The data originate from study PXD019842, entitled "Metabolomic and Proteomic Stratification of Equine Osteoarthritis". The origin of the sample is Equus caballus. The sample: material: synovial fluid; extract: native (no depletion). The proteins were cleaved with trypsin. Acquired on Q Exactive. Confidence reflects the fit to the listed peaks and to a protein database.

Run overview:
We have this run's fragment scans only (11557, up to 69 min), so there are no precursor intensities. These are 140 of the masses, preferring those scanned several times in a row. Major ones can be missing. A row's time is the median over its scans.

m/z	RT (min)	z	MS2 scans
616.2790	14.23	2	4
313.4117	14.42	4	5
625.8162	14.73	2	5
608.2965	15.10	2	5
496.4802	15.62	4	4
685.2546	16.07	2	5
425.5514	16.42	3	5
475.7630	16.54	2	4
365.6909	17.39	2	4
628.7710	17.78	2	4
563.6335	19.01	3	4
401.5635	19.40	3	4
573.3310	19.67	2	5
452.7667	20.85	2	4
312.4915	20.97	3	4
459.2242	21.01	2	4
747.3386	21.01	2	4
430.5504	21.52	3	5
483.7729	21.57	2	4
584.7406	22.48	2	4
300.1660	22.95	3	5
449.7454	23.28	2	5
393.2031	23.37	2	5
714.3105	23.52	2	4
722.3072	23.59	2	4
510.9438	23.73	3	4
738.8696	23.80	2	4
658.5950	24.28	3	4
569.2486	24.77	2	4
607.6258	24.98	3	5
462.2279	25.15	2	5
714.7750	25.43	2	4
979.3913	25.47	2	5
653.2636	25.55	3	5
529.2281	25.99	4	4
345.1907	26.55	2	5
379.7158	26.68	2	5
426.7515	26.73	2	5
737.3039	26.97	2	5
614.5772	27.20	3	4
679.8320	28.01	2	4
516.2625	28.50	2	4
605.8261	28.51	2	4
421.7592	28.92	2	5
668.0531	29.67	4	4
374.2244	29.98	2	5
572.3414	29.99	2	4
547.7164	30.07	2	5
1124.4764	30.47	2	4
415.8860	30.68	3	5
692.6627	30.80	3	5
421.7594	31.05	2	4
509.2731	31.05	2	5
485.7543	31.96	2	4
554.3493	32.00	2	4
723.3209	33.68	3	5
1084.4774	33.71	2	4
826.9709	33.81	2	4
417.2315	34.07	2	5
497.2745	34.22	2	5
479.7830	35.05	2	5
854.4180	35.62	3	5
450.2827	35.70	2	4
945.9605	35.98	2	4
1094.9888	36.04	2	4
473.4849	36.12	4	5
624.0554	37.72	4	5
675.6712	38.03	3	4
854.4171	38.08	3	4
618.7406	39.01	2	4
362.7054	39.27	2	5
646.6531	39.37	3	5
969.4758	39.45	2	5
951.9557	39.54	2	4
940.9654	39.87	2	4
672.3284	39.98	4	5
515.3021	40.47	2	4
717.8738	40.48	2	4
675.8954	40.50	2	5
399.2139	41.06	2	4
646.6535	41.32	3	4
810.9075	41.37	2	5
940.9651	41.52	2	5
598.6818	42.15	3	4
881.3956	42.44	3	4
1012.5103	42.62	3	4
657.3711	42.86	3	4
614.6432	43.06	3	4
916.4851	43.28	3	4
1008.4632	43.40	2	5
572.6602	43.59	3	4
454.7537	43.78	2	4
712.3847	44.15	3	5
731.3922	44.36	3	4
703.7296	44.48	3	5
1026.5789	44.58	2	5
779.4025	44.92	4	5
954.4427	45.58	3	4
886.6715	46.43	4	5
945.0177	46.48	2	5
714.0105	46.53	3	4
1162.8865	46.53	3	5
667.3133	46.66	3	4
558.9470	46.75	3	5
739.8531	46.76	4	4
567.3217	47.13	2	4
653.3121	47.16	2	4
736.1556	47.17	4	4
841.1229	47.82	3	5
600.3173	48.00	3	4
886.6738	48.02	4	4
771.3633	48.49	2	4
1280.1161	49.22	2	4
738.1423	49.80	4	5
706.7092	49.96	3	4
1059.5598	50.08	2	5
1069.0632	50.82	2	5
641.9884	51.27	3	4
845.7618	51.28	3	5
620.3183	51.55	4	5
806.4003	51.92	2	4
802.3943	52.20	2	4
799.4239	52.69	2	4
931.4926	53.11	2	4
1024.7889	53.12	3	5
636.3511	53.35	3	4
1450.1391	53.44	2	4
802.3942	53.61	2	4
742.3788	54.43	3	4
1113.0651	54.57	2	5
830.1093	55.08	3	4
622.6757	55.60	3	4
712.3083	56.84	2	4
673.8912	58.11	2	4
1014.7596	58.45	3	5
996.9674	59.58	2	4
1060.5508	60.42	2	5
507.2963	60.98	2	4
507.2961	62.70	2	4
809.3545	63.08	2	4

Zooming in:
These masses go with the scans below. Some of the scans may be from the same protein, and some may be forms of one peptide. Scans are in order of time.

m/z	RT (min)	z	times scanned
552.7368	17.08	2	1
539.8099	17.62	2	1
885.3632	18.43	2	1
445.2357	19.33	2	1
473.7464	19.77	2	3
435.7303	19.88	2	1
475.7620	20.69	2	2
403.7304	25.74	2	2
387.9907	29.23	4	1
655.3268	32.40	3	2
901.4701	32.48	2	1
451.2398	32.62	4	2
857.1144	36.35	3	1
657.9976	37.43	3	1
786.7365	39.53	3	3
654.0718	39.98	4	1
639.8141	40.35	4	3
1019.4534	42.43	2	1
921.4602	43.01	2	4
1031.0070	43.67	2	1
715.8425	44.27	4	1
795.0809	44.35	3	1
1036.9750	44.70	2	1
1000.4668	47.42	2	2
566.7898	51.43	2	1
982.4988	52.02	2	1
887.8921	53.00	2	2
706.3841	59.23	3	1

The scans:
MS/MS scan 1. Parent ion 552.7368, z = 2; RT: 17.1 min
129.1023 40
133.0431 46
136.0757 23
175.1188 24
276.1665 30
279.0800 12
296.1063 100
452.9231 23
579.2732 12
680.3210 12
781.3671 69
First choice: C[+57.0215]YTTSSETR (0.99)
Fragment ions: 133.0431 is a1; 136.0757 is immonium Y; 175.1188 is y1; 276.1665 is y2; 296.1063 is a2; 579.2732 is y5; 680.3210 is y6; 781.3671 is y7

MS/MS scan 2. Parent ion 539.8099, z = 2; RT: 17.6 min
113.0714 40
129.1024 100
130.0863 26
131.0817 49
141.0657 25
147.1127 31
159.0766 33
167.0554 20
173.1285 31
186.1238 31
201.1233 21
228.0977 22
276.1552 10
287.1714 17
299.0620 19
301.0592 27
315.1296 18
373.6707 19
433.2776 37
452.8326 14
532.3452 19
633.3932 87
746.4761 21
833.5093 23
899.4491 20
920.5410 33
First choice: GTSSITVTGKK (0.99)
Fragment ions: 129.1024 is y1-18; 130.0863 is y1-17; 131.0817 is a2; 141.0657 is b2-18; 147.1127 is y1; 159.0766 is b2; 173.1285 is internal SI-28; 186.1238 is internal GK; 201.1233 is internal SI; 228.0977 is b3-18; 287.1714 is internal TGK; 315.1296 is b4-18; 433.2776 is y4; 532.3452 is y5; 633.3932 is y6; 746.4761 is y7; 833.5093 is y8; 920.5410 is y9

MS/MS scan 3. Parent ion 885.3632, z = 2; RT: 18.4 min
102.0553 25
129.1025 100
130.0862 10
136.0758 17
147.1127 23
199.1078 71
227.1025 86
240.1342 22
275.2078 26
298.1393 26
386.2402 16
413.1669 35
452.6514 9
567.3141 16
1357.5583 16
First choice: PEADEC[+57.0215]QDEEYEKK (0.90)
Fragment ions: 102.0553 is immonium E; 129.1025 is y1-18; 130.0862 is y1-17; 136.0758 is immonium Y; 147.1127 is y1; 199.1078 is a2; 227.1025 is b2; 275.2078 is y2; 298.1393 is b3; 386.2402 is y3-18; 413.1669 is b4; 567.3141 is y4; 1357.5583 is y10

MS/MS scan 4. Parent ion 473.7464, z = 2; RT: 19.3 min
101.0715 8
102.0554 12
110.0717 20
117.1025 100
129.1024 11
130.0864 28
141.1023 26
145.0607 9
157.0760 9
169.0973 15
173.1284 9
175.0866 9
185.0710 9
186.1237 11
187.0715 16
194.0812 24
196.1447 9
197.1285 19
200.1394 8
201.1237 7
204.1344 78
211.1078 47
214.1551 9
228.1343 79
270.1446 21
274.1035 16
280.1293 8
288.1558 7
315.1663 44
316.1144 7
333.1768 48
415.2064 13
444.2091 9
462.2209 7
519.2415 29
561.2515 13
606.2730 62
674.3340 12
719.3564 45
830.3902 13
First choice: VQLSGEE[+57.0215]K (0.45); else VQLSGEEK[+57.0215] (0.30); else anything else (0.25)
Fragment ions, assuming the first: 101.0715 is immonium Q; 102.0554 is immonium E; 129.1024 is y1-18; 130.0864 is y1-17; 145.0607 is internal SG; 173.1284 is internal LS-28; 187.0715 is internal GE; 200.1394 is a2; 201.1237 is internal LS; 211.1078 is b2-17; 228.1343 is b2; 274.1035 is internal SGE; 315.1663 is y2-18; 316.1144 is internal EE[+57.0215]; 333.1768 is y2; 415.2064 is y7-18^2; 444.2091 is y3-18; 462.2209 is y3; 519.2415 is y4; 606.2730 is y5; 719.3564 is y6; 830.3902 is y7-17

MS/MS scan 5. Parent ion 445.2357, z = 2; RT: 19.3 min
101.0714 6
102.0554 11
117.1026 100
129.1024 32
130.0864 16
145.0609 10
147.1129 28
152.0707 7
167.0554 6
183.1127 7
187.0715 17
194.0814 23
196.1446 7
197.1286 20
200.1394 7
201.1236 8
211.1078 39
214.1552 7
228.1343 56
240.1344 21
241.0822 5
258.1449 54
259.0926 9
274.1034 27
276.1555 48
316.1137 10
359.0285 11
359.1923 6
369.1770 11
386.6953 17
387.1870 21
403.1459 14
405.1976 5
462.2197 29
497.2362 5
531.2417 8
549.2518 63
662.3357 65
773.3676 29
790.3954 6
First choice: VQLSGEEK (0.99)
Fragment ions: 101.0714 is immonium Q; 102.0554 is immonium E; 129.1024 is y1-18; 130.0864 is y1-17; 145.0609 is internal SG; 147.1129 is y1; 183.1127 is internal LS-18; 187.0715 is internal GE; 200.1394 is a2; 201.1236 is internal LS; 211.1078 is b2-17; 228.1343 is b2; 241.0822 is internal EE-18; 258.1449 is y2-18; 259.0926 is internal EE; 274.1034 is internal SGE; 276.1555 is y2; 316.1137 is internal GEE; 386.6953 is y7-18^2; 387.1870 is y3-18; 403.1459 is internal SGEE; 405.1976 is y3; 462.2197 is y4; 531.2417 is y5-18; 549.2518 is y5; 662.3357 is y6; 773.3676 is y7-17; 790.3954 is y7

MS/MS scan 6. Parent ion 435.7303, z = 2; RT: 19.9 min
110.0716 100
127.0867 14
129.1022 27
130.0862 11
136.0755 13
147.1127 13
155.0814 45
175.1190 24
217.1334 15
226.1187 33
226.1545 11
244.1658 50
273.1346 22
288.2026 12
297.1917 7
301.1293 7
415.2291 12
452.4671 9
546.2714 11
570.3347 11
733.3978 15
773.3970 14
First choice: PGAVMGNPK (0.99)
Fragment ions: 127.0867 is a2; 129.1022 is y1-18; 130.0862 is y1-17; 147.1127 is y1; 155.0814 is b2; 226.1187 is b3; 226.1545 is y2-18; 244.1658 is y2; 415.2291 is y4; 546.2714 is y5; 773.3970 is y8

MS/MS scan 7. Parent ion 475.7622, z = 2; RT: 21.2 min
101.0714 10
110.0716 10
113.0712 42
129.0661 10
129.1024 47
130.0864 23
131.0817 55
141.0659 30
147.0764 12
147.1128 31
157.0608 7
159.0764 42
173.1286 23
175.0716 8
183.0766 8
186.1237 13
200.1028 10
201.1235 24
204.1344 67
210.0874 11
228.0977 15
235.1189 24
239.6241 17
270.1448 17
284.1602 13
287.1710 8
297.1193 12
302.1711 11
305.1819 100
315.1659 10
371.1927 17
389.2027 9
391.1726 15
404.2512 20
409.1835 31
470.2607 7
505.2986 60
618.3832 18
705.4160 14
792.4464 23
Against scan 2, the neutral mass is about 128.10 Da lighter. Shared peaks include that scan's b2 and y1. Shifted by that mass: scan 2's y4 to 305.1819 (y3 here), y5 to 404.2512 (y4 here), y6 to 505.2986 (y5 here), y7 to 618.3832 (y6 here), y8 to 705.4160 (y7 here).
First choice: GTSSITVTGK (0.99)
Fragment ions: 129.1024 is y1-18; 130.0864 is y1-17; 131.0817 is a2; 141.0659 is b2-18; 147.0764 is internal SS-28; 147.1128 is y1; 157.0608 is internal SS-18; 159.0764 is b2; 173.1286 is internal SI-28; 175.0716 is internal SS; 186.1237 is y2-18; 201.1235 is internal SI; 204.1344 is y2; 228.0977 is b3-18; 284.1602 is internal SIT-18; 287.1710 is y3-18; 302.1711 is internal SIT; 305.1819 is y3; 389.2027 is internal TSSI; 404.2512 is y4; 505.2986 is y5; 618.3832 is y6; 705.4160 is y7; 792.4464 is y8

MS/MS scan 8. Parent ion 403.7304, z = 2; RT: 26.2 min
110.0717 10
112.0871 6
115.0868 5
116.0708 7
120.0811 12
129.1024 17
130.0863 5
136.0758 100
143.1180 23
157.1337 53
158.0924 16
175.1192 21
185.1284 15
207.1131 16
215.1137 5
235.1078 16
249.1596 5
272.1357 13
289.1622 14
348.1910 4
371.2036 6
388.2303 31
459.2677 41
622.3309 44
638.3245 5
First choice: ALYAVGGR (0.99)
Fragment ions: 112.0871 is immonium R-17; 136.0758 is immonium Y; 157.1337 is a2; 158.0924 is y1-17; 175.1192 is y1; 185.1284 is b2; 207.1131 is internal YA-28; 215.1137 is y2-17; 235.1078 is internal YA; 272.1357 is y3-17; 289.1622 is y3; 348.1910 is b3; 371.2036 is y4-17; 388.2303 is y4; 459.2677 is y5; 622.3309 is y6

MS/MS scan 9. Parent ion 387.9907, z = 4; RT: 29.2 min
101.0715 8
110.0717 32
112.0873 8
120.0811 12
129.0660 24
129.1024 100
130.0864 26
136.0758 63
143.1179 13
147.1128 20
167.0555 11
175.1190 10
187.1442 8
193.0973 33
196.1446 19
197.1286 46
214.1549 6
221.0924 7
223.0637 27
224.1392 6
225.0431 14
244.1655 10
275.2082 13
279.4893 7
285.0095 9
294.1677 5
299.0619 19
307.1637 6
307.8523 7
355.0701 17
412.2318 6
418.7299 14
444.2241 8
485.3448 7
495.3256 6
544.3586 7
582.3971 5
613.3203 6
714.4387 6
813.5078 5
First choice: QIGYVHRLPPLKK (0.90)
Fragment ions: 101.0715 is a1; 110.0717 is immonium H; 112.0873 is immonium R-17; 129.1024 is y1-18; 130.0864 is y1-17; 136.0758 is immonium Y; 147.1128 is y1; 214.1549 is a2; 224.1392 is b2-18; 275.2082 is y2; 418.7299 is b7-18^2; 444.2241 is b4-18; 485.3448 is y4; 544.3586 is y9^2; 582.3971 is y5

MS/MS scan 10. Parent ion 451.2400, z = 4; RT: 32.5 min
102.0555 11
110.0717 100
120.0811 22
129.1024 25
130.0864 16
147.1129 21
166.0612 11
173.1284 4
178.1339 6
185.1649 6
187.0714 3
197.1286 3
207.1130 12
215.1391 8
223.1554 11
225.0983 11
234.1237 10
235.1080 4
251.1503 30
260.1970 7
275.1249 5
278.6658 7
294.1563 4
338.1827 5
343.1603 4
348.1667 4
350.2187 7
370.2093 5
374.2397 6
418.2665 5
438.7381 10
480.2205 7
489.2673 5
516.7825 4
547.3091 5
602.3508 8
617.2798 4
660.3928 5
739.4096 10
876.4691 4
First choice: VLHSFGEGVHHLDNLK (0.99)
Fragment ions: 102.0555 is immonium E; 110.0717 is immonium H; 120.0811 is immonium F; 129.1024 is y1-18; 130.0864 is y1-17; 147.1129 is y1; 185.1649 is a2; 187.0714 is internal GE; 207.1130 is internal SF-28; 223.1554 is internal LH-28; 225.0983 is internal HS; 235.1080 is internal SF; 251.1503 is internal LH; 260.1970 is y2; 275.1249 is internal HH; 294.1563 is internal GVH; 338.1827 is internal LHS; 343.1603 is internal LDN; 350.2187 is b3; 370.2093 is y6^2; 374.2397 is y3; 438.7381 is y7^2; 480.2205 is internal HLDN; 489.2673 is y4; 516.7825 is y9^2; 602.3508 is y5; 739.4096 is y6; 876.4691 is y7

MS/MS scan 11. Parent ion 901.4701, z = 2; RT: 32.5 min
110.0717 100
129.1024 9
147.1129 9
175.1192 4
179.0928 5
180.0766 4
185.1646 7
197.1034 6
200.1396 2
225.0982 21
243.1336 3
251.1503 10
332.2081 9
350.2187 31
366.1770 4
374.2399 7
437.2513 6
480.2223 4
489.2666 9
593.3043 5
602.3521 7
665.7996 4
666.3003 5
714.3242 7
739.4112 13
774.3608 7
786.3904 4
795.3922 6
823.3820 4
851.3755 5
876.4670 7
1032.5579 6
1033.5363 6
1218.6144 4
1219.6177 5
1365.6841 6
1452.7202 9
The same neutral mass as scan 10, in a different charge state and at about the same time. Shared peaks include scan 10's b3, y1, y3, y4, y5, y6 and y7.
First choice: VLHSFGEGVHHLDNLK (0.99)
Fragment ions: 110.0717 is immonium H; 129.1024 is y1-18; 147.1129 is y1; 185.1646 is a2; 197.1034 is internal HS-28; 225.0982 is internal HS; 251.1503 is internal LH; 332.2081 is b3-18; 350.2187 is b3; 366.1770 is internal HLD; 374.2399 is y3; 437.2513 is b4; 480.2223 is internal HLDN; 489.2666 is y4; 602.3521 is y5; 739.4112 is y6; 786.3904 is y14-18^2; 795.3922 is y14^2; 876.4670 is y7; 1032.5579 is y9; 1218.6144 is y11; 1219.6177 is y11 iso1; 1365.6841 is y12; 1452.7202 is y13

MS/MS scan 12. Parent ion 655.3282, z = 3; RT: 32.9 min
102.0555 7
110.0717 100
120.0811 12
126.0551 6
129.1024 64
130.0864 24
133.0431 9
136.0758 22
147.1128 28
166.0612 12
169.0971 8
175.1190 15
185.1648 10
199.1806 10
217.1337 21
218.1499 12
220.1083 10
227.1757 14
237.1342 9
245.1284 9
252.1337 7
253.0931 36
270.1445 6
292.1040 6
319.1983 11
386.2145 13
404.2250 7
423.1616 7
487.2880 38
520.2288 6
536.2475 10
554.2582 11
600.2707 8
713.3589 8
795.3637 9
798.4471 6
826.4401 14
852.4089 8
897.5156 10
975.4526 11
First choice: HDTSLKPFSVSYDPATAK (0.90)
Fragment ions: 110.0717 is immonium H; 120.0811 is immonium F; 129.1024 is y1-18; 130.0864 is y1-17; 136.0758 is immonium Y; 147.1128 is y1; 169.0971 is internal PA; 217.1337 is internal PF-28; 218.1499 is y2; 245.1284 is internal PF; 252.1337 is internal PAT-18; 253.0931 is b2; 270.1445 is internal PAT; 319.1983 is y3; 423.1616 is b4-18; 487.2880 is y5; 536.2475 is b5-18; 554.2582 is b5; 852.4089 is y8

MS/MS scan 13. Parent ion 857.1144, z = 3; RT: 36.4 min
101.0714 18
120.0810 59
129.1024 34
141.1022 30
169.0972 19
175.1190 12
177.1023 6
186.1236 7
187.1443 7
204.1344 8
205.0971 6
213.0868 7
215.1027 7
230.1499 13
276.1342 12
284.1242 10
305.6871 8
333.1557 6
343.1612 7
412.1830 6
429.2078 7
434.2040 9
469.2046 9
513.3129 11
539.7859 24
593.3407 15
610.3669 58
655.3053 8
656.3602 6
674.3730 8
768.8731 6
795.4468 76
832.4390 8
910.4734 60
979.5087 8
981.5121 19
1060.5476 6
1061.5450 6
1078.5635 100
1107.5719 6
First choice: TKTETITGFQVDAVPAN[+0.9840]GQPPIQR (0.99)
Fragment ions: 101.0714 is immonium Q; 120.0810 is immonium F; 141.1022 is internal PA-28; 169.0972 is internal PA; 175.1190 is y1; 177.1023 is internal GF-28; 205.0971 is internal GF; 215.1027 is internal VD; 230.1499 is b2; 276.1342 is internal FQ; 284.1242 is internal PAN[+0.9840]; 305.6871 is y5^2; 333.1557 is internal GFQ; 343.1612 is internal QVD; 434.2040 is internal TGFQ; 469.2046 is internal PAN[+0.9840]GQ; 513.3129 is y4; 539.7859 is y10^2; 593.3407 is y5-17; 610.3669 is y5; 656.3602 is b6-18; 674.3730 is b6; 795.4468 is y7; 832.4390 is b8; 910.4734 is y8; 979.5087 is b9; 981.5121 is y9; 1061.5450 is y10-17; 1078.5635 is y10; 1107.5719 is b10

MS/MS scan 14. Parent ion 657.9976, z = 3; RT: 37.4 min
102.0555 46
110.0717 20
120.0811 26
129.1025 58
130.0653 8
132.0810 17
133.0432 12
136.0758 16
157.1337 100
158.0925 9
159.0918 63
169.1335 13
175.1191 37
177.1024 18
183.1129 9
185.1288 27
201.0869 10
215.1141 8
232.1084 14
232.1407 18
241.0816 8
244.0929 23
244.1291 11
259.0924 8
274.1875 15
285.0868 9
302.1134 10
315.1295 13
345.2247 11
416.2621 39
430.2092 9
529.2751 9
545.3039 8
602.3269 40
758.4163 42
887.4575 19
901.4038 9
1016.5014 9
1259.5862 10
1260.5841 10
First choice: ALWDKVNEEEVGGEALGR (0.99)
Fragment ions: 102.0555 is immonium E; 157.1337 is a2; 158.0925 is y1-17; 159.0918 is immonium W; 175.1191 is y1; 185.1288 is b2; 201.0869 is internal EA; 215.1141 is y2-17; 232.1407 is y2; 241.0816 is internal EE-18; 244.0929 is internal NE; 244.1291 is internal DK; 259.0924 is internal EE; 302.1134 is internal WD; 315.1295 is internal GGEA; 345.2247 is y3; 416.2621 is y4; 430.2092 is internal WDK; 529.2751 is internal WDKV; 545.3039 is y5; 602.3269 is y6; 758.4163 is y8; 887.4575 is y9; 1016.5014 is y10; 1259.5862 is y12; 1260.5841 is y12 iso1

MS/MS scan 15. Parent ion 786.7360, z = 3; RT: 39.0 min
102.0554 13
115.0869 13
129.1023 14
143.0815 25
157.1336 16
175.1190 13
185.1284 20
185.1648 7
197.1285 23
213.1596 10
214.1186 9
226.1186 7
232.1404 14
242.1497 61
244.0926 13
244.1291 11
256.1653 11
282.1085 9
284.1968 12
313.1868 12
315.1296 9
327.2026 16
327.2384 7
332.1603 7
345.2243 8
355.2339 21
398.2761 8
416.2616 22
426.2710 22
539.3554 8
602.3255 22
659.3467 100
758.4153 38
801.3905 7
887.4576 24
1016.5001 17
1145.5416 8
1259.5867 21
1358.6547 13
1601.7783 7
Relative to scan 14, this peptide measures about 386.22 Da heavier. Recurring here: scan 14's y2, y3, y4, y6, y8, y9, y10 and y12.
First choice: AAVLALW[+31.9898]DKVNEEEVGGEALGR (0.90)
Fragment ions: 102.0554 is immonium E; 115.0869 is a2; 143.0815 is b2; 157.1336 is internal LA-28; 175.1190 is y1; 185.1284 is internal LA; 185.1648 is internal VL-28; 213.1596 is internal VL; 214.1186 is internal VN; 232.1404 is y2; 242.1497 is b3; 244.0926 is internal NE; 244.1291 is internal DK; 284.1968 is internal AVL; 315.1296 is internal GGEA; 327.2384 is a4; 332.1603 is internal LW[+31.9898]; 345.2243 is y3; 355.2339 is b4; 398.2761 is a5; 416.2616 is y4; 426.2710 is b5; 539.3554 is b6; 602.3255 is y6; 659.3467 is y7; 758.4153 is y8; 801.3905 is y15^2; 887.4576 is y9; 1016.5001 is y10; 1145.5416 is y11; 1259.5867 is y12; 1358.6547 is y13; 1601.7783 is y15

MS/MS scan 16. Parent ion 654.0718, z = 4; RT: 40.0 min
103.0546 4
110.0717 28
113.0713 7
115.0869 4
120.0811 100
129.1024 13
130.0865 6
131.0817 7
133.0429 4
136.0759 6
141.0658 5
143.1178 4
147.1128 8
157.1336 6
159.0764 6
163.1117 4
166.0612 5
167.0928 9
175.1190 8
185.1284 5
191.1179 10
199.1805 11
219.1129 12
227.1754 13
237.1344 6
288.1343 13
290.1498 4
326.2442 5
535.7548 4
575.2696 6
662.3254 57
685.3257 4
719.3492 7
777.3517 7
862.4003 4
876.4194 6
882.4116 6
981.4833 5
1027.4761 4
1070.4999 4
First choice: GTFAALSELHC[+57.0215]DKLH[+57.0215]VDPENFR (0.40); else anything else (0.60)
Fragment ions: 110.0717 is immonium H; 120.0811 is immonium F; 131.0817 is a2; 133.0429 is immonium C(cam); 141.0658 is b2-18; 157.1336 is internal AL-28; 159.0764 is b2; 175.1190 is y1; 185.1284 is internal AL; 191.1179 is internal FA-28; 219.1129 is internal FA; 288.1343 is b3-18; 290.1498 is internal FAA; 535.7548 is y8^2; 575.2696 is y13^3; 662.3254 is y5; 777.3517 is y6; 862.4003 is y13^2; 876.4194 is y7; 1070.4999 is y8

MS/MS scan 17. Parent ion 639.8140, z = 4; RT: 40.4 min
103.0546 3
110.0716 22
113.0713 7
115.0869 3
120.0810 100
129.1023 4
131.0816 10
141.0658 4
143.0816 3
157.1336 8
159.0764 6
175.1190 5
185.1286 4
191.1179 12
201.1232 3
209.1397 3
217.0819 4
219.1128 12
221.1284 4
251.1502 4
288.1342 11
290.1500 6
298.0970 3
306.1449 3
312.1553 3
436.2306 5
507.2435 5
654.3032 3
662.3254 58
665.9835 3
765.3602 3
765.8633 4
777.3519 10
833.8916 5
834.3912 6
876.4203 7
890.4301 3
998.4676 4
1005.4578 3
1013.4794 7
First choice: GTFAALSELHC[+57.0215]DKLHVDPENFR (0.99)
Fragment ions: 110.0716 is immonium H; 115.0869 is internal AA-28; 120.0810 is immonium F; 131.0816 is a2; 141.0658 is b2-18; 143.0816 is internal AA; 157.1336 is internal AL-28; 159.0764 is b2; 175.1190 is y1; 185.1286 is internal AL; 191.1179 is internal FA-28; 201.1232 is internal LS; 217.0819 is internal SE; 219.1128 is internal FA; 251.1502 is internal LH; 288.1342 is b3-18; 290.1500 is internal FAA; 298.0970 is internal HC[+57.0215]; 306.1449 is b3; 312.1553 is internal VDP; 436.2306 is y3; 507.2435 is y8^2; 662.3254 is y5; 665.9835 is y16^3; 765.3602 is y12^2; 765.8633 is y12^2 iso1; 777.3519 is y6; 833.8916 is y13^2; 834.3912 is y13^2 iso1; 876.4203 is y7; 998.4676 is y16^2; 1013.4794 is y8

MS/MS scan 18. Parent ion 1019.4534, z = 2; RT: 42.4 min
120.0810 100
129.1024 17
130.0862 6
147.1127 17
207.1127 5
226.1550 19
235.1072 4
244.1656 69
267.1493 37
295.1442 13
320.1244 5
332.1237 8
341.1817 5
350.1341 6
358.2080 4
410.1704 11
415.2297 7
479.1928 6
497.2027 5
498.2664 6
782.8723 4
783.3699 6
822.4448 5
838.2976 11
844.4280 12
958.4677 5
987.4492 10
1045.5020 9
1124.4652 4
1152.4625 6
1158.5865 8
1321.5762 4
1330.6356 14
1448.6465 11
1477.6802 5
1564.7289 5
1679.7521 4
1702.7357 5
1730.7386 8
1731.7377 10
Relative to scan 6, the neutral mass is about 1167.45 Da heavier. Shared peaks include scan 6's y1, y2 and y4.
First choice: FFDSFGDLSNP[+15.9949]GAVMGNPK + a sodium ion in place of a proton (+21.982 Da) (site open) (0.80); else FFDSFGDLSNPGAVM[+15.9949]GNPK and a sodium ion in place of a proton (+21.982 Da), position not fixed by the fragments (0.10)
Fragment ions, assuming the first: 120.0810 is immonium F; 129.1024 is y1-18; 130.0862 is y1-17; 147.1127 is y1; 207.1127 is internal SF-28; 226.1550 is y2-18; 235.1072 is internal SF; 244.1656 is y2; 267.1493 is a2; 295.1442 is b2; 332.1237 is internal FDS-18; 341.1817 is y3-17; 350.1341 is internal FDS; 358.2080 is y3; 410.1704 is b3; 415.2297 is y4; 479.1928 is b4-18; 497.2027 is b4; 838.2976 is b7; 1124.4652 is a10; 1152.4625 is b10

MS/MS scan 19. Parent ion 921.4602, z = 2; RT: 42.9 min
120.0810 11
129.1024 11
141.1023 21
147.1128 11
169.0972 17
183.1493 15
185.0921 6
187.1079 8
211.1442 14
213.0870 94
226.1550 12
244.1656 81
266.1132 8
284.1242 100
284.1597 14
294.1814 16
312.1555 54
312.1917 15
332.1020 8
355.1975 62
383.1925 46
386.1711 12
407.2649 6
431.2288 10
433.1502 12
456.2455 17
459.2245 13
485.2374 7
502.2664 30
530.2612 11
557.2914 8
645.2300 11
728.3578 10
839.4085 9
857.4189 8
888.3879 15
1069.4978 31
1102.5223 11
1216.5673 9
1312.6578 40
First choice: APDVFPLTIC[+57.0215]GNTPDPK (0.99)
Fragment ions: 120.0810 is immonium F; 129.1024 is y1-18; 141.1023 is a2; 147.1128 is y1; 169.0972 is b2; 183.1493 is internal PL-28; 185.0921 is internal PD-28; 211.1442 is internal PL; 213.0870 is internal PD; 226.1550 is y2-18; 244.1656 is y2; 266.1132 is b3-18; 284.1242 is b3; 294.1814 is internal PLT-18; 312.1555 is internal PDV; 312.1917 is internal PLT; 332.1020 is internal C[+57.0215]GN; 355.1975 is a4; 383.1925 is b4; 433.1502 is internal C[+57.0215]GNT; 456.2455 is y4; 459.2245 is internal PDVF; 502.2664 is a5; 530.2612 is b5; 557.2914 is y5; 728.3578 is y7; 888.3879 is y8; 1102.5223 is y10; 1312.6578 is y12

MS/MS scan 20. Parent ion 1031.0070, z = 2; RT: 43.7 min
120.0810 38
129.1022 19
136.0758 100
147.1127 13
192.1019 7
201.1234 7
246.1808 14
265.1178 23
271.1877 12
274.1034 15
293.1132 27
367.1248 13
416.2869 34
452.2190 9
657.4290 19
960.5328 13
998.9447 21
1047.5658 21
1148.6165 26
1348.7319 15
First choice: YEDGTFSLTSTSDLQGIVK (0.99)
Fragment ions: 120.0810 is immonium F; 129.1022 is y1-18; 136.0758 is immonium Y; 147.1127 is y1; 201.1234 is internal SL; 246.1808 is y2; 265.1178 is a2; 274.1034 is internal DGT; 293.1132 is b2; 416.2869 is y4; 657.4290 is y6; 960.5328 is y9; 1047.5658 is y10; 1148.6165 is y11; 1348.7319 is y13

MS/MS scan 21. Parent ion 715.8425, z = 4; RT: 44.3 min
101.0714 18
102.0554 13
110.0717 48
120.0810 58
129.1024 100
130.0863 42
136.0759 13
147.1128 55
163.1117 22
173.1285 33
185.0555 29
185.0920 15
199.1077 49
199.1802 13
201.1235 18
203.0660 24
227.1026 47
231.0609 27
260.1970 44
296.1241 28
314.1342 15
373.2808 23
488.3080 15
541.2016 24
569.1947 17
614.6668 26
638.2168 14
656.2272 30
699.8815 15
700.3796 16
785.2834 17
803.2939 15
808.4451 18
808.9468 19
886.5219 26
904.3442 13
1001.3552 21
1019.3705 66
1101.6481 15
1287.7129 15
First choice: DDSNHSFTDPESLQGESKGDILDILK (0.99)
Fragment ions: 101.0714 is immonium Q; 102.0554 is immonium E; 110.0717 is immonium H; 120.0810 is immonium F; 129.1024 is y1-18; 130.0863 is y1-17; 147.1128 is y1; 173.1285 is internal SL-28; 199.1077 is internal PE-28; 201.1235 is internal SL; 203.0660 is a2; 227.1026 is internal PE; 231.0609 is b2; 260.1970 is y2; 296.1241 is internal TDP-18; 314.1342 is internal TDP; 373.2808 is y3; 488.3080 is y4; 541.2016 is a5; 569.1947 is b5; 614.6668 is y17^3; 638.2168 is b6-18; 656.2272 is b6; 699.8815 is y13-17^2; 700.3796 is y13-17^2 iso1; 785.2834 is b7-18; 803.2939 is b7; 808.4451 is y15^2; 808.9468 is y15^2 iso1; 886.5219 is y8; 904.3442 is b8; 1001.3552 is b9-18; 1019.3705 is b9; 1101.6481 is y10; 1287.7129 is y12

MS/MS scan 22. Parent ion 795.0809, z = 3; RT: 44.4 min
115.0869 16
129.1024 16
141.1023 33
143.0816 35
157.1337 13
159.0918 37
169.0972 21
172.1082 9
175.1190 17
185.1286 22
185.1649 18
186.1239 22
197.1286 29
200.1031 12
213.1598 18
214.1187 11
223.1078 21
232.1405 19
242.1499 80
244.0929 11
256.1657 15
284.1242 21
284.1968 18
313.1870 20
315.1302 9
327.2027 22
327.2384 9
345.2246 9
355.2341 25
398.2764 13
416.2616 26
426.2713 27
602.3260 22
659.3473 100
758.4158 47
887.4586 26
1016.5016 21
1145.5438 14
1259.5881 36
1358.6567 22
First choice: AAVLALWDK[+57.0215]VNEEEVGGEALGR (0.50); else AAVLALWD[+57.0215]KVNEEEVGGEALGR (0.25); else anything else (0.25)
Fragment ions, assuming the first: 115.0869 is a2; 143.0816 is b2; 157.1337 is internal LA-28; 159.0918 is immonium W; 175.1190 is y1; 185.1286 is internal LA; 185.1649 is internal VL-28; 186.1239 is internal VN-28; 213.1598 is internal VL; 214.1187 is internal VN; 232.1405 is y2; 242.1499 is b3; 244.0929 is internal NE; 284.1968 is internal AVL; 315.1302 is internal GGEA; 327.2384 is a4; 345.2246 is y3; 355.2341 is b4; 398.2764 is a5; 416.2616 is y4; 426.2713 is b5; 602.3260 is y6; 659.3473 is y7; 758.4158 is y8; 887.4586 is y9; 1016.5016 is y10; 1145.5438 is y11; 1259.5881 is y12; 1358.6567 is y13

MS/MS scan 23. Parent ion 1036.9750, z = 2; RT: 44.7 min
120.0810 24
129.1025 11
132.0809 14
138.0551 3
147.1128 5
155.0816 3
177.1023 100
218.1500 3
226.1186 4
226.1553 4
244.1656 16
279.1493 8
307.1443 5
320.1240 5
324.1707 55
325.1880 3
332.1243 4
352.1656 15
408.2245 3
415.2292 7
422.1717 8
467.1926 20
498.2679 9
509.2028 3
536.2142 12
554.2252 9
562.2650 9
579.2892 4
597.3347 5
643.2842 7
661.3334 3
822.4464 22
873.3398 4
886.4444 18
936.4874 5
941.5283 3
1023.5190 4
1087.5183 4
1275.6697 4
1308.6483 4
Against scan 6, the neutral mass is about 1202.49 Da heavier. The peaks in common include that scan's y1, y2 and y4.
First choice: [+57.0215]-FFDSFGDLSNPGAVM[+15.9949]GNPK (0.75); else anything else (0.25)
Fragment ions: 120.0810 is immonium F; 129.1025 is y1-18; 147.1128 is y1; 155.0816 is internal PG; 177.1023 is a1; 226.1186 is internal PGA; 226.1553 is y2-18; 244.1656 is y2; 320.1240 is internal FGD; 324.1707 is a2; 325.1880 is internal PGAV; 352.1656 is b2; 415.2292 is y4; 467.1926 is b3; 498.2679 is y5-64; 536.2142 is b4-18; 554.2252 is b4; 562.2650 is y5; 597.3347 is y6-64; 661.3334 is y6; 822.4464 is y9-64; 873.3398 is b7; 886.4444 is y9; 936.4874 is y10-64; 1023.5190 is y11-64; 1087.5183 is y11; 1308.6483 is y14-64

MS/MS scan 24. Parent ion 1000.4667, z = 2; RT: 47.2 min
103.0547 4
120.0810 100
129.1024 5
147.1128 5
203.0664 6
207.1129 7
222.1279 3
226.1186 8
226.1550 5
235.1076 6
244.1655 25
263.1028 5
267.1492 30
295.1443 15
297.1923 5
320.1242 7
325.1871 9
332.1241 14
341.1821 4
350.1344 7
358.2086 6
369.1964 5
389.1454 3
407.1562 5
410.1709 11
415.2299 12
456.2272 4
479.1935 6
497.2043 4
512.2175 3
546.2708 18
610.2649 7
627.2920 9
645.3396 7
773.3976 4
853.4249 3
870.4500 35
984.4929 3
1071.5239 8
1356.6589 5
Against scan 6, this peptide measures about 1129.47 Da heavier. The peaks in common include scan 6's y1, y2, y4, y5 and y8.
First choice: FFDSFGDLSNPGAVMGNPK (0.99)
Fragment ions: 120.0810 is immonium F; 129.1024 is y1-18; 147.1128 is y1; 203.0664 is internal DS; 207.1129 is internal SF-28; 226.1186 is internal PGA; 226.1550 is y2-18; 235.1076 is internal SF; 244.1655 is y2; 263.1028 is internal FD; 267.1492 is a2; 295.1443 is b2; 320.1242 is internal FGD; 325.1871 is internal PGAV; 332.1241 is internal FDS-18; 341.1821 is y3-17; 350.1344 is internal FDS; 358.2086 is y3; 407.1562 is internal DSFG; 410.1709 is b3; 415.2299 is y4; 456.2272 is internal PGAVM; 479.1935 is b4-18; 497.2043 is b4; 546.2708 is y5; 645.3396 is y6; 773.3976 is y8; 853.4249 is y9-17; 870.4500 is y9; 984.4929 is y10; 1071.5239 is y11; 1356.6589 is y14

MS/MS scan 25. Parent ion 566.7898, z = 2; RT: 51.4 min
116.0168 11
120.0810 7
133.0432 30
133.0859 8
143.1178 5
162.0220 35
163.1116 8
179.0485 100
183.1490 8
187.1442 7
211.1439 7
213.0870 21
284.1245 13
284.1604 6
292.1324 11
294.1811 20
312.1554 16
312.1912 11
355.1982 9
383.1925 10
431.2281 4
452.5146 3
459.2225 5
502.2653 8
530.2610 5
Relative to scan 19, this peptide measures about 709.34 Da lighter. Recurring here: that scan's b3, b4 and b5. Shifted by that mass: scan 19's y8 to 179.0485 (y1 here).
First choice: APDVFPLTIC[+57.0215] (0.99)
Fragment ions: 120.0810 is immonium F; 133.0432 is immonium C(cam); 179.0485 is y1; 284.1245 is b3; 292.1324 is y2; 294.1811 is internal PLT-18; 312.1554 is internal PDV; 312.1912 is internal PLT; 355.1982 is a4; 383.1925 is b4; 459.2225 is internal PDVF; 502.2653 is a5; 530.2610 is b5

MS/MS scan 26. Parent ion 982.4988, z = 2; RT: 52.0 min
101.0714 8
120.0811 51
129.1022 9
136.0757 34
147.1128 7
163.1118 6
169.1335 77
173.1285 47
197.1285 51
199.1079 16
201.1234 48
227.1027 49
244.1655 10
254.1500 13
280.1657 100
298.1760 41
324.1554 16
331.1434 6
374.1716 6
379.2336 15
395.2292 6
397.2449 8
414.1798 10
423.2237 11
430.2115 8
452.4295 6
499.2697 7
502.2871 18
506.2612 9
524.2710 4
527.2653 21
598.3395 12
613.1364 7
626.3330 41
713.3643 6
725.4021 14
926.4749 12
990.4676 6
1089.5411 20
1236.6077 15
First choice: VPVGC[+57.0215]LVSNYFPEPVTVS (0.90)
Fragment ions: 120.0811 is immonium F; 136.0757 is immonium Y; 169.1335 is a2; 197.1285 is b2; 254.1500 is internal PVG; 280.1657 is internal PVT-18; 298.1760 is internal PVT; 324.1554 is internal PEP; 331.1434 is internal GC[+57.0215]L; 374.1716 is internal FPE; 397.2449 is internal PVTV; 414.1798 is internal PVGC[+57.0215]; 423.2237 is internal PEPV; 430.2115 is internal VGC[+57.0215]L; 502.2871 is y5; 524.2710 is internal PEPVT; 527.2653 is internal PVGC[+57.0215]L; 598.3395 is a6; 626.3330 is b6; 725.4021 is b7; 926.4749 is b9; 1089.5411 is b10; 1236.6077 is b11

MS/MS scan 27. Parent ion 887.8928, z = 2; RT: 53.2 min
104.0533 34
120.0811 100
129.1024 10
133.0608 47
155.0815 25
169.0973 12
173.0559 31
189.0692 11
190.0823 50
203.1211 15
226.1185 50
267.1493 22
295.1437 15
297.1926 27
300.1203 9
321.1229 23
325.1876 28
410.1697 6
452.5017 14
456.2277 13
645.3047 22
Against scan 24, this peptide measures about 225.15 Da lighter. Shared peaks include that scan's b2 and b3. Shifted by that mass: that scan's y3 to 133.0608 (y1 here), y4 to 190.0823 (y2 here), y5 to 321.1229 (y3 here), y9 to 645.3047 (y7 here).
First choice: FFDSFGDLSNPGAVMGN (0.90)
Fragment ions: 104.0533 is immonium M; 120.0811 is immonium F; 133.0608 is y1; 155.0815 is internal PG; 173.0559 is y2-17; 189.0692 is internal MG; 190.0823 is y2; 226.1185 is internal PGA; 267.1493 is a2; 295.1437 is b2; 321.1229 is y3; 325.1876 is internal PGAV; 410.1697 is b3; 456.2277 is internal PGAVM; 645.3047 is y7

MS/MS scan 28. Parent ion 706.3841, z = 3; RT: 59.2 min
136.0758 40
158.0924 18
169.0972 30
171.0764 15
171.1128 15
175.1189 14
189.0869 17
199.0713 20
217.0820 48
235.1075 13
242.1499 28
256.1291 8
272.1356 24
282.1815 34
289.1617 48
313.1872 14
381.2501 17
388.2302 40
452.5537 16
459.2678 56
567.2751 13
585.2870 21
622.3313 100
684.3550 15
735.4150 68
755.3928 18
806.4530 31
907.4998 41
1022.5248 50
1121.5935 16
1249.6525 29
Relative to scan 8, this peptide measures about 1310.68 Da heavier. Shared peaks include scan 8's y1, y3, y4, y5 and y6.
First choice: TDSPALVALGAVDTALYAVGGR (0.99)
Fragment ions: 136.0758 is immonium Y; 158.0924 is y1-17; 169.0972 is internal PA; 171.1128 is internal VA; 175.1189 is y1; 189.0869 is a2; 199.0713 is b2-18; 217.0820 is b2; 235.1075 is internal YA; 242.1499 is internal ALG; 256.1291 is internal SPA; 272.1356 is y3-17; 282.1815 is internal PAL; 289.1617 is y3; 313.1872 is internal ALGA; 381.2501 is internal PALV; 388.2302 is y4; 459.2678 is y5; 567.2751 is b6-18; 585.2870 is b6; 622.3313 is y6; 684.3550 is b7; 735.4150 is y7; 755.3928 is b8; 806.4530 is y8; 907.4998 is y9; 1022.5248 is y10; 1121.5935 is y11; 1249.6525 is y13

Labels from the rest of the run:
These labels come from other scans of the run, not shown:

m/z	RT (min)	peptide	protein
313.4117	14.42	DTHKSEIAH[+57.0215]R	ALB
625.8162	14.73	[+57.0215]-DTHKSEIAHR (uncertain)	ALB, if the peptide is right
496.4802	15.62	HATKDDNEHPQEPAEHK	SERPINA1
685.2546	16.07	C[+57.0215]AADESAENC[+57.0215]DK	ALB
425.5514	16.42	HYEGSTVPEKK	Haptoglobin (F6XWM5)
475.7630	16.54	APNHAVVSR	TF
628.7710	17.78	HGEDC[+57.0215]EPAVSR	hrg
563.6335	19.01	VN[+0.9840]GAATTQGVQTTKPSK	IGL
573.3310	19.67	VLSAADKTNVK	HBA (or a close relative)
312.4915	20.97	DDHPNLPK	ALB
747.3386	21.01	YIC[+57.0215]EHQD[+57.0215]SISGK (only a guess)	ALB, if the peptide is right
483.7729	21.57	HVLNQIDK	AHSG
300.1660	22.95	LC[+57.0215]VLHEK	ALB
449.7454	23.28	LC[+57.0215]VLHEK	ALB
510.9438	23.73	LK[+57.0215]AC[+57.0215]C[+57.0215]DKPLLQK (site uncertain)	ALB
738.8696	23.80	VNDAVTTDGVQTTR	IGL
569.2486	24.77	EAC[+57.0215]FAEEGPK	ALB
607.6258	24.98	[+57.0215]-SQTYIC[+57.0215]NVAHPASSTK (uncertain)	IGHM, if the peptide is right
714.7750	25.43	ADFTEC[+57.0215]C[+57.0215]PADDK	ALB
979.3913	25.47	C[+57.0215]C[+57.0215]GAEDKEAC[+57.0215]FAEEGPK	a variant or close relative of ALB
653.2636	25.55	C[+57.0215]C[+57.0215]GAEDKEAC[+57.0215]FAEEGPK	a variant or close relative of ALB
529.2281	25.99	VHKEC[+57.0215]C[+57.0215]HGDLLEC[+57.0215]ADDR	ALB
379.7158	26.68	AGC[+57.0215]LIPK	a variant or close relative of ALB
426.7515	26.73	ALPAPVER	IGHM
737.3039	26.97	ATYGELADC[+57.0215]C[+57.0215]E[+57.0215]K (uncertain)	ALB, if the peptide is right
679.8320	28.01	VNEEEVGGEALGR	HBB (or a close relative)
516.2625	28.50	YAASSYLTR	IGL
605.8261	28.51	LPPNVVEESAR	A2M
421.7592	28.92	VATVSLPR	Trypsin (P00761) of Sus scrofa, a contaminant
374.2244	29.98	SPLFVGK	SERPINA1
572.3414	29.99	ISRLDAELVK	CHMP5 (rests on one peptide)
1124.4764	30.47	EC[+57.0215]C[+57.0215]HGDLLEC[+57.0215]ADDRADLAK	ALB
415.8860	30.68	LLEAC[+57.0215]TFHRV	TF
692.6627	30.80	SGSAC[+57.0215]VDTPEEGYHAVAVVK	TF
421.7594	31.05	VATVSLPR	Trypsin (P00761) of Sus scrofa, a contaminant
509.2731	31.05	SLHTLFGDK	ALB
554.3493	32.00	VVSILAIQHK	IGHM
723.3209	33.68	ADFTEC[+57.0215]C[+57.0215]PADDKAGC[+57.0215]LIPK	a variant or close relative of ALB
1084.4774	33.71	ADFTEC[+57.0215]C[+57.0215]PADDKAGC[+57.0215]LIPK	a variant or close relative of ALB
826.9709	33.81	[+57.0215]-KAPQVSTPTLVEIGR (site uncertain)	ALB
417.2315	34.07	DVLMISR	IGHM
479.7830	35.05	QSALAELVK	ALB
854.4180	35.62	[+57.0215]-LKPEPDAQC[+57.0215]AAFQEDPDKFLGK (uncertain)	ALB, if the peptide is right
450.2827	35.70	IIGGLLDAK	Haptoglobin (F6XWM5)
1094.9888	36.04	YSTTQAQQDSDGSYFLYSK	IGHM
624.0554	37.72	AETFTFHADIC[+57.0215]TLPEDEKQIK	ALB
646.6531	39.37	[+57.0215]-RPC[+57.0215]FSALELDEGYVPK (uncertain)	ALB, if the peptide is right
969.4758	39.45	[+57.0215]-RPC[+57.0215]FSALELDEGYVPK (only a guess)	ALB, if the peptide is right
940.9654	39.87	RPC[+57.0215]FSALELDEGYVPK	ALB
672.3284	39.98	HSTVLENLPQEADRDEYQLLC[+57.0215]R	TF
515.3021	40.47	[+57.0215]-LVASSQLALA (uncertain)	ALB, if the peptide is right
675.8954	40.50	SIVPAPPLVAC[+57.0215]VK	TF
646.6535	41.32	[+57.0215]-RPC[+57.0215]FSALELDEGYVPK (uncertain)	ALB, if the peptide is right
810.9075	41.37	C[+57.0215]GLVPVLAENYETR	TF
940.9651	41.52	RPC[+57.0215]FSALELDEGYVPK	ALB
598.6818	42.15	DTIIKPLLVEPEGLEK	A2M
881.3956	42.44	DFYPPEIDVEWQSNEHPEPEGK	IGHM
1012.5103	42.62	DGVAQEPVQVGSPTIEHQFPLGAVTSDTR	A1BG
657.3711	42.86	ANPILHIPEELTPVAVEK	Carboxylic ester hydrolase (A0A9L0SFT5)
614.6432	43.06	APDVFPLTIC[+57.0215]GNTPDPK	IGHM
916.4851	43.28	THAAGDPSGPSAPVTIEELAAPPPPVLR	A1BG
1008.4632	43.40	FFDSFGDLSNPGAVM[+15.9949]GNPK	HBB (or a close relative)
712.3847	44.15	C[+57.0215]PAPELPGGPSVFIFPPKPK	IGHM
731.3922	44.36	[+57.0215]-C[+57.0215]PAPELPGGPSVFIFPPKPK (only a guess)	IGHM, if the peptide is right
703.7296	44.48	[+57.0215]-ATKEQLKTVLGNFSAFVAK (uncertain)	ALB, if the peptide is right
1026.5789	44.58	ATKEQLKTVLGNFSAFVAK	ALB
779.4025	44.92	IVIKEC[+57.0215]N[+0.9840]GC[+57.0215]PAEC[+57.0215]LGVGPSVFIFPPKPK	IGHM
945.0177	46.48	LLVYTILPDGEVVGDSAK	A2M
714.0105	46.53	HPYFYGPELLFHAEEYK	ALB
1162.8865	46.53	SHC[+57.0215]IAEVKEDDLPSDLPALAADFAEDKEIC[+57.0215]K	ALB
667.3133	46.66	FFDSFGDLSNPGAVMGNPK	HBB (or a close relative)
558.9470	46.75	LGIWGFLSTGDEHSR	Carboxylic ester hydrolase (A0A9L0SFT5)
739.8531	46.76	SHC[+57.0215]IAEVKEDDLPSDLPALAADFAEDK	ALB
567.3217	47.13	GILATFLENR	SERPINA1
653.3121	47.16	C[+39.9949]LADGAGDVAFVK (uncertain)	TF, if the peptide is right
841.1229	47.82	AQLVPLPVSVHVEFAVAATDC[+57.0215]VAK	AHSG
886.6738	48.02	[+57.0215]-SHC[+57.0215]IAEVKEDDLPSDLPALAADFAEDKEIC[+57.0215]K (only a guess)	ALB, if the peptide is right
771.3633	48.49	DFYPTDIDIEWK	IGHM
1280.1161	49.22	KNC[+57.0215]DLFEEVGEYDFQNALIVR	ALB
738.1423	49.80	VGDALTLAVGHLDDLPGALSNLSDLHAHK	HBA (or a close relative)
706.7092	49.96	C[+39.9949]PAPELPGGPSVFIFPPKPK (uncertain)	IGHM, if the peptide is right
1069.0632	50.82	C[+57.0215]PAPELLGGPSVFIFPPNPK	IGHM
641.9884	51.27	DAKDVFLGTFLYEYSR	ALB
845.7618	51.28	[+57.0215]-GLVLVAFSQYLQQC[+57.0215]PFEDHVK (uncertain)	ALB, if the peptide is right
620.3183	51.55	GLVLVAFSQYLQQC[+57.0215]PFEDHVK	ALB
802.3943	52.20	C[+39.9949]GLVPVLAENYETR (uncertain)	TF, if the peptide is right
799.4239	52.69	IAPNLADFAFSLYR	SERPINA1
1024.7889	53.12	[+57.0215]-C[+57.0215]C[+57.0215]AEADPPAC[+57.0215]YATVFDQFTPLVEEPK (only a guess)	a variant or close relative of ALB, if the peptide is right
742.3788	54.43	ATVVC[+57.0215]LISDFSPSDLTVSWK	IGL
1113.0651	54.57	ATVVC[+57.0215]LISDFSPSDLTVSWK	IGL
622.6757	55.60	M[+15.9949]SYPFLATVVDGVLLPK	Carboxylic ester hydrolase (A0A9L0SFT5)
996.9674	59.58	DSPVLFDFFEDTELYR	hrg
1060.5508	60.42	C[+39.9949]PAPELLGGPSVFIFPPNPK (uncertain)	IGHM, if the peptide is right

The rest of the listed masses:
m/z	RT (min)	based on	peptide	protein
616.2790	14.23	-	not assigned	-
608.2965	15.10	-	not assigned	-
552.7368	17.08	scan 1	C[+57.0215]YTTSSETR	PLG
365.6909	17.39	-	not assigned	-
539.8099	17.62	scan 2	GTSSITVTGKK	PLG
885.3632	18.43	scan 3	PEADEC[+57.0215]QDEEYEKK	Complement C3 (A0A9L0RG95)
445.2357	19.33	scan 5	VQLSGEEK	HBB (or a close relative)
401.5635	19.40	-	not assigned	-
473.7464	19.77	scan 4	VQLSGEE[+57.0215]K (only a guess)	HBB (or a close relative), if the peptide is right
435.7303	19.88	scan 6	PGAVMGNPK	HBB (or a close relative)
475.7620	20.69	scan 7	GTSSITVTGK	PLG
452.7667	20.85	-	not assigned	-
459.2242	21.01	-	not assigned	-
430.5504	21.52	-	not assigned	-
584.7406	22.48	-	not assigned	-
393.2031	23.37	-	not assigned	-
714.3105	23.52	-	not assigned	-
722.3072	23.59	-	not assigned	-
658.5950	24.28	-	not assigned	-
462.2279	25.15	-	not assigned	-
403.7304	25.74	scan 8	ALYAVGGR	C4a anaphylatoxin (A0A9L0R7H5)
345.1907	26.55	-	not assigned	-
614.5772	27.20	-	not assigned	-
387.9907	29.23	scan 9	QIGYVHRLPPLKK	hrg
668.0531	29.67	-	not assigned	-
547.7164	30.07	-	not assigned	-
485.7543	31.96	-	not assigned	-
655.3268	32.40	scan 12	HDTSLKPFSVSYDPATAK	CA1
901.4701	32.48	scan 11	VLHSFGEGVHHLDNLK	HBB (or a close relative)
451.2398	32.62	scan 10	VLHSFGEGVHHLDNLK	HBB (or a close relative)
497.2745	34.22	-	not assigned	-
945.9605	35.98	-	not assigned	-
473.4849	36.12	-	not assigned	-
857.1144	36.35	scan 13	TKTETITGFQVDAVPAN[+0.9840]GQPPIQR	FN1
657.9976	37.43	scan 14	ALWDKVNEEEVGGEALGR	HBB (or a close relative)
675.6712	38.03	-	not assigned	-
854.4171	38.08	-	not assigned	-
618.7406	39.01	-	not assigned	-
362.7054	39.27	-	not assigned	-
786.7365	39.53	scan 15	AAVLALW[+31.9898]DKVNEEEVGGEALGR	HBB (or a close relative)
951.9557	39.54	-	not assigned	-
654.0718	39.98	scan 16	GTFAALSELHC[+57.0215]DKLH[+57.0215]VDPENFR (only a guess)	HBB (or a close relative), if the peptide is right
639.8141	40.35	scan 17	GTFAALSELHC[+57.0215]DKLHVDPENFR	HBB (or a close relative)
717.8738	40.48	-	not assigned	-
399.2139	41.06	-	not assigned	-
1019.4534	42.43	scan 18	FFDSFGDLSNP[+15.9949]GAVMGNPK, carrying a sodium ion in place of a proton (+21.982 Da) at an undetermined site (site uncertain)	HBB (or a close relative)
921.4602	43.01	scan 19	APDVFPLTIC[+57.0215]GNTPDPK	IGHM
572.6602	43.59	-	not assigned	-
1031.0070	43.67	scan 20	YEDGTFSLTSTSDLQGIVK	APOB
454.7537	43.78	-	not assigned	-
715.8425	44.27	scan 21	DDSNHSFTDPESLQGESKGDILDILK	SERPING1
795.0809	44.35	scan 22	AAVLALWDK[+57.0215]VNEEEVGGEALGR (only a guess)	HBB (or a close relative), if the peptide is right
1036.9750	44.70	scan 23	[+57.0215]-FFDSFGDLSNPGAVM[+15.9949]GNPK (uncertain)	HBB (or a close relative), if the peptide is right
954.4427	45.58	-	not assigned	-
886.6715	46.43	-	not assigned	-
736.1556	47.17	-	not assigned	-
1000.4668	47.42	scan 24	FFDSFGDLSNPGAVMGNPK	HBB (or a close relative)
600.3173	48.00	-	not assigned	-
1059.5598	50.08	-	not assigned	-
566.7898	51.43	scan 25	APDVFPLTIC[+57.0215]	IGHM
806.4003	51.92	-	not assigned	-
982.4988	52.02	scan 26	VPVGC[+57.0215]LVSNYFPEPVTVS	IGHM
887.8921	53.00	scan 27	FFDSFGDLSNPGAVMGN	HBB (or a close relative)
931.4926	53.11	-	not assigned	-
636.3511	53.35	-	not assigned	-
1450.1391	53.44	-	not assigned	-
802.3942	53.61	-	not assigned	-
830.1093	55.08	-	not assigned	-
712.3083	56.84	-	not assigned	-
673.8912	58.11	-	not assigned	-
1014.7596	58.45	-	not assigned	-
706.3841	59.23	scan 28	TDSPALVALGAVDTALYAVGGR	C4a anaphylatoxin (A0A9L0R7H5)
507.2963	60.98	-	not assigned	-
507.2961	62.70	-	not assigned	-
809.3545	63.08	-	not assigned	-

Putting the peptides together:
- Scans 1, 2 and 7: 3 peptides of Plasminogen (PLG, A0A9L0SQ87). These scans cover residues 402-410 and 454-464 of its 878 residues.
- Scans 5, 6, 10, 11, 14, 15, 17, 18, 24 and 27: 8 peptides of Hemoglobin subunit beta (HBB, P02062). These scans cover residues 1-30, 41-59 and 67-104 of its 146 residues. Scans 4, 16, 22 and 23 may belong here too.
- Scans 8 and 28: 2 peptides of C4a anaphylatoxin (LOC100059239, A0A9L0R7H5). These scans cover residues 593-614 of its 1744 residues.
- Scans 19, 25 and 26: 3 peptides of Immunoglobulin heavy constant mu (IGHM, H9GZQ9). These scans cover residues 135-169 of its 525 residues.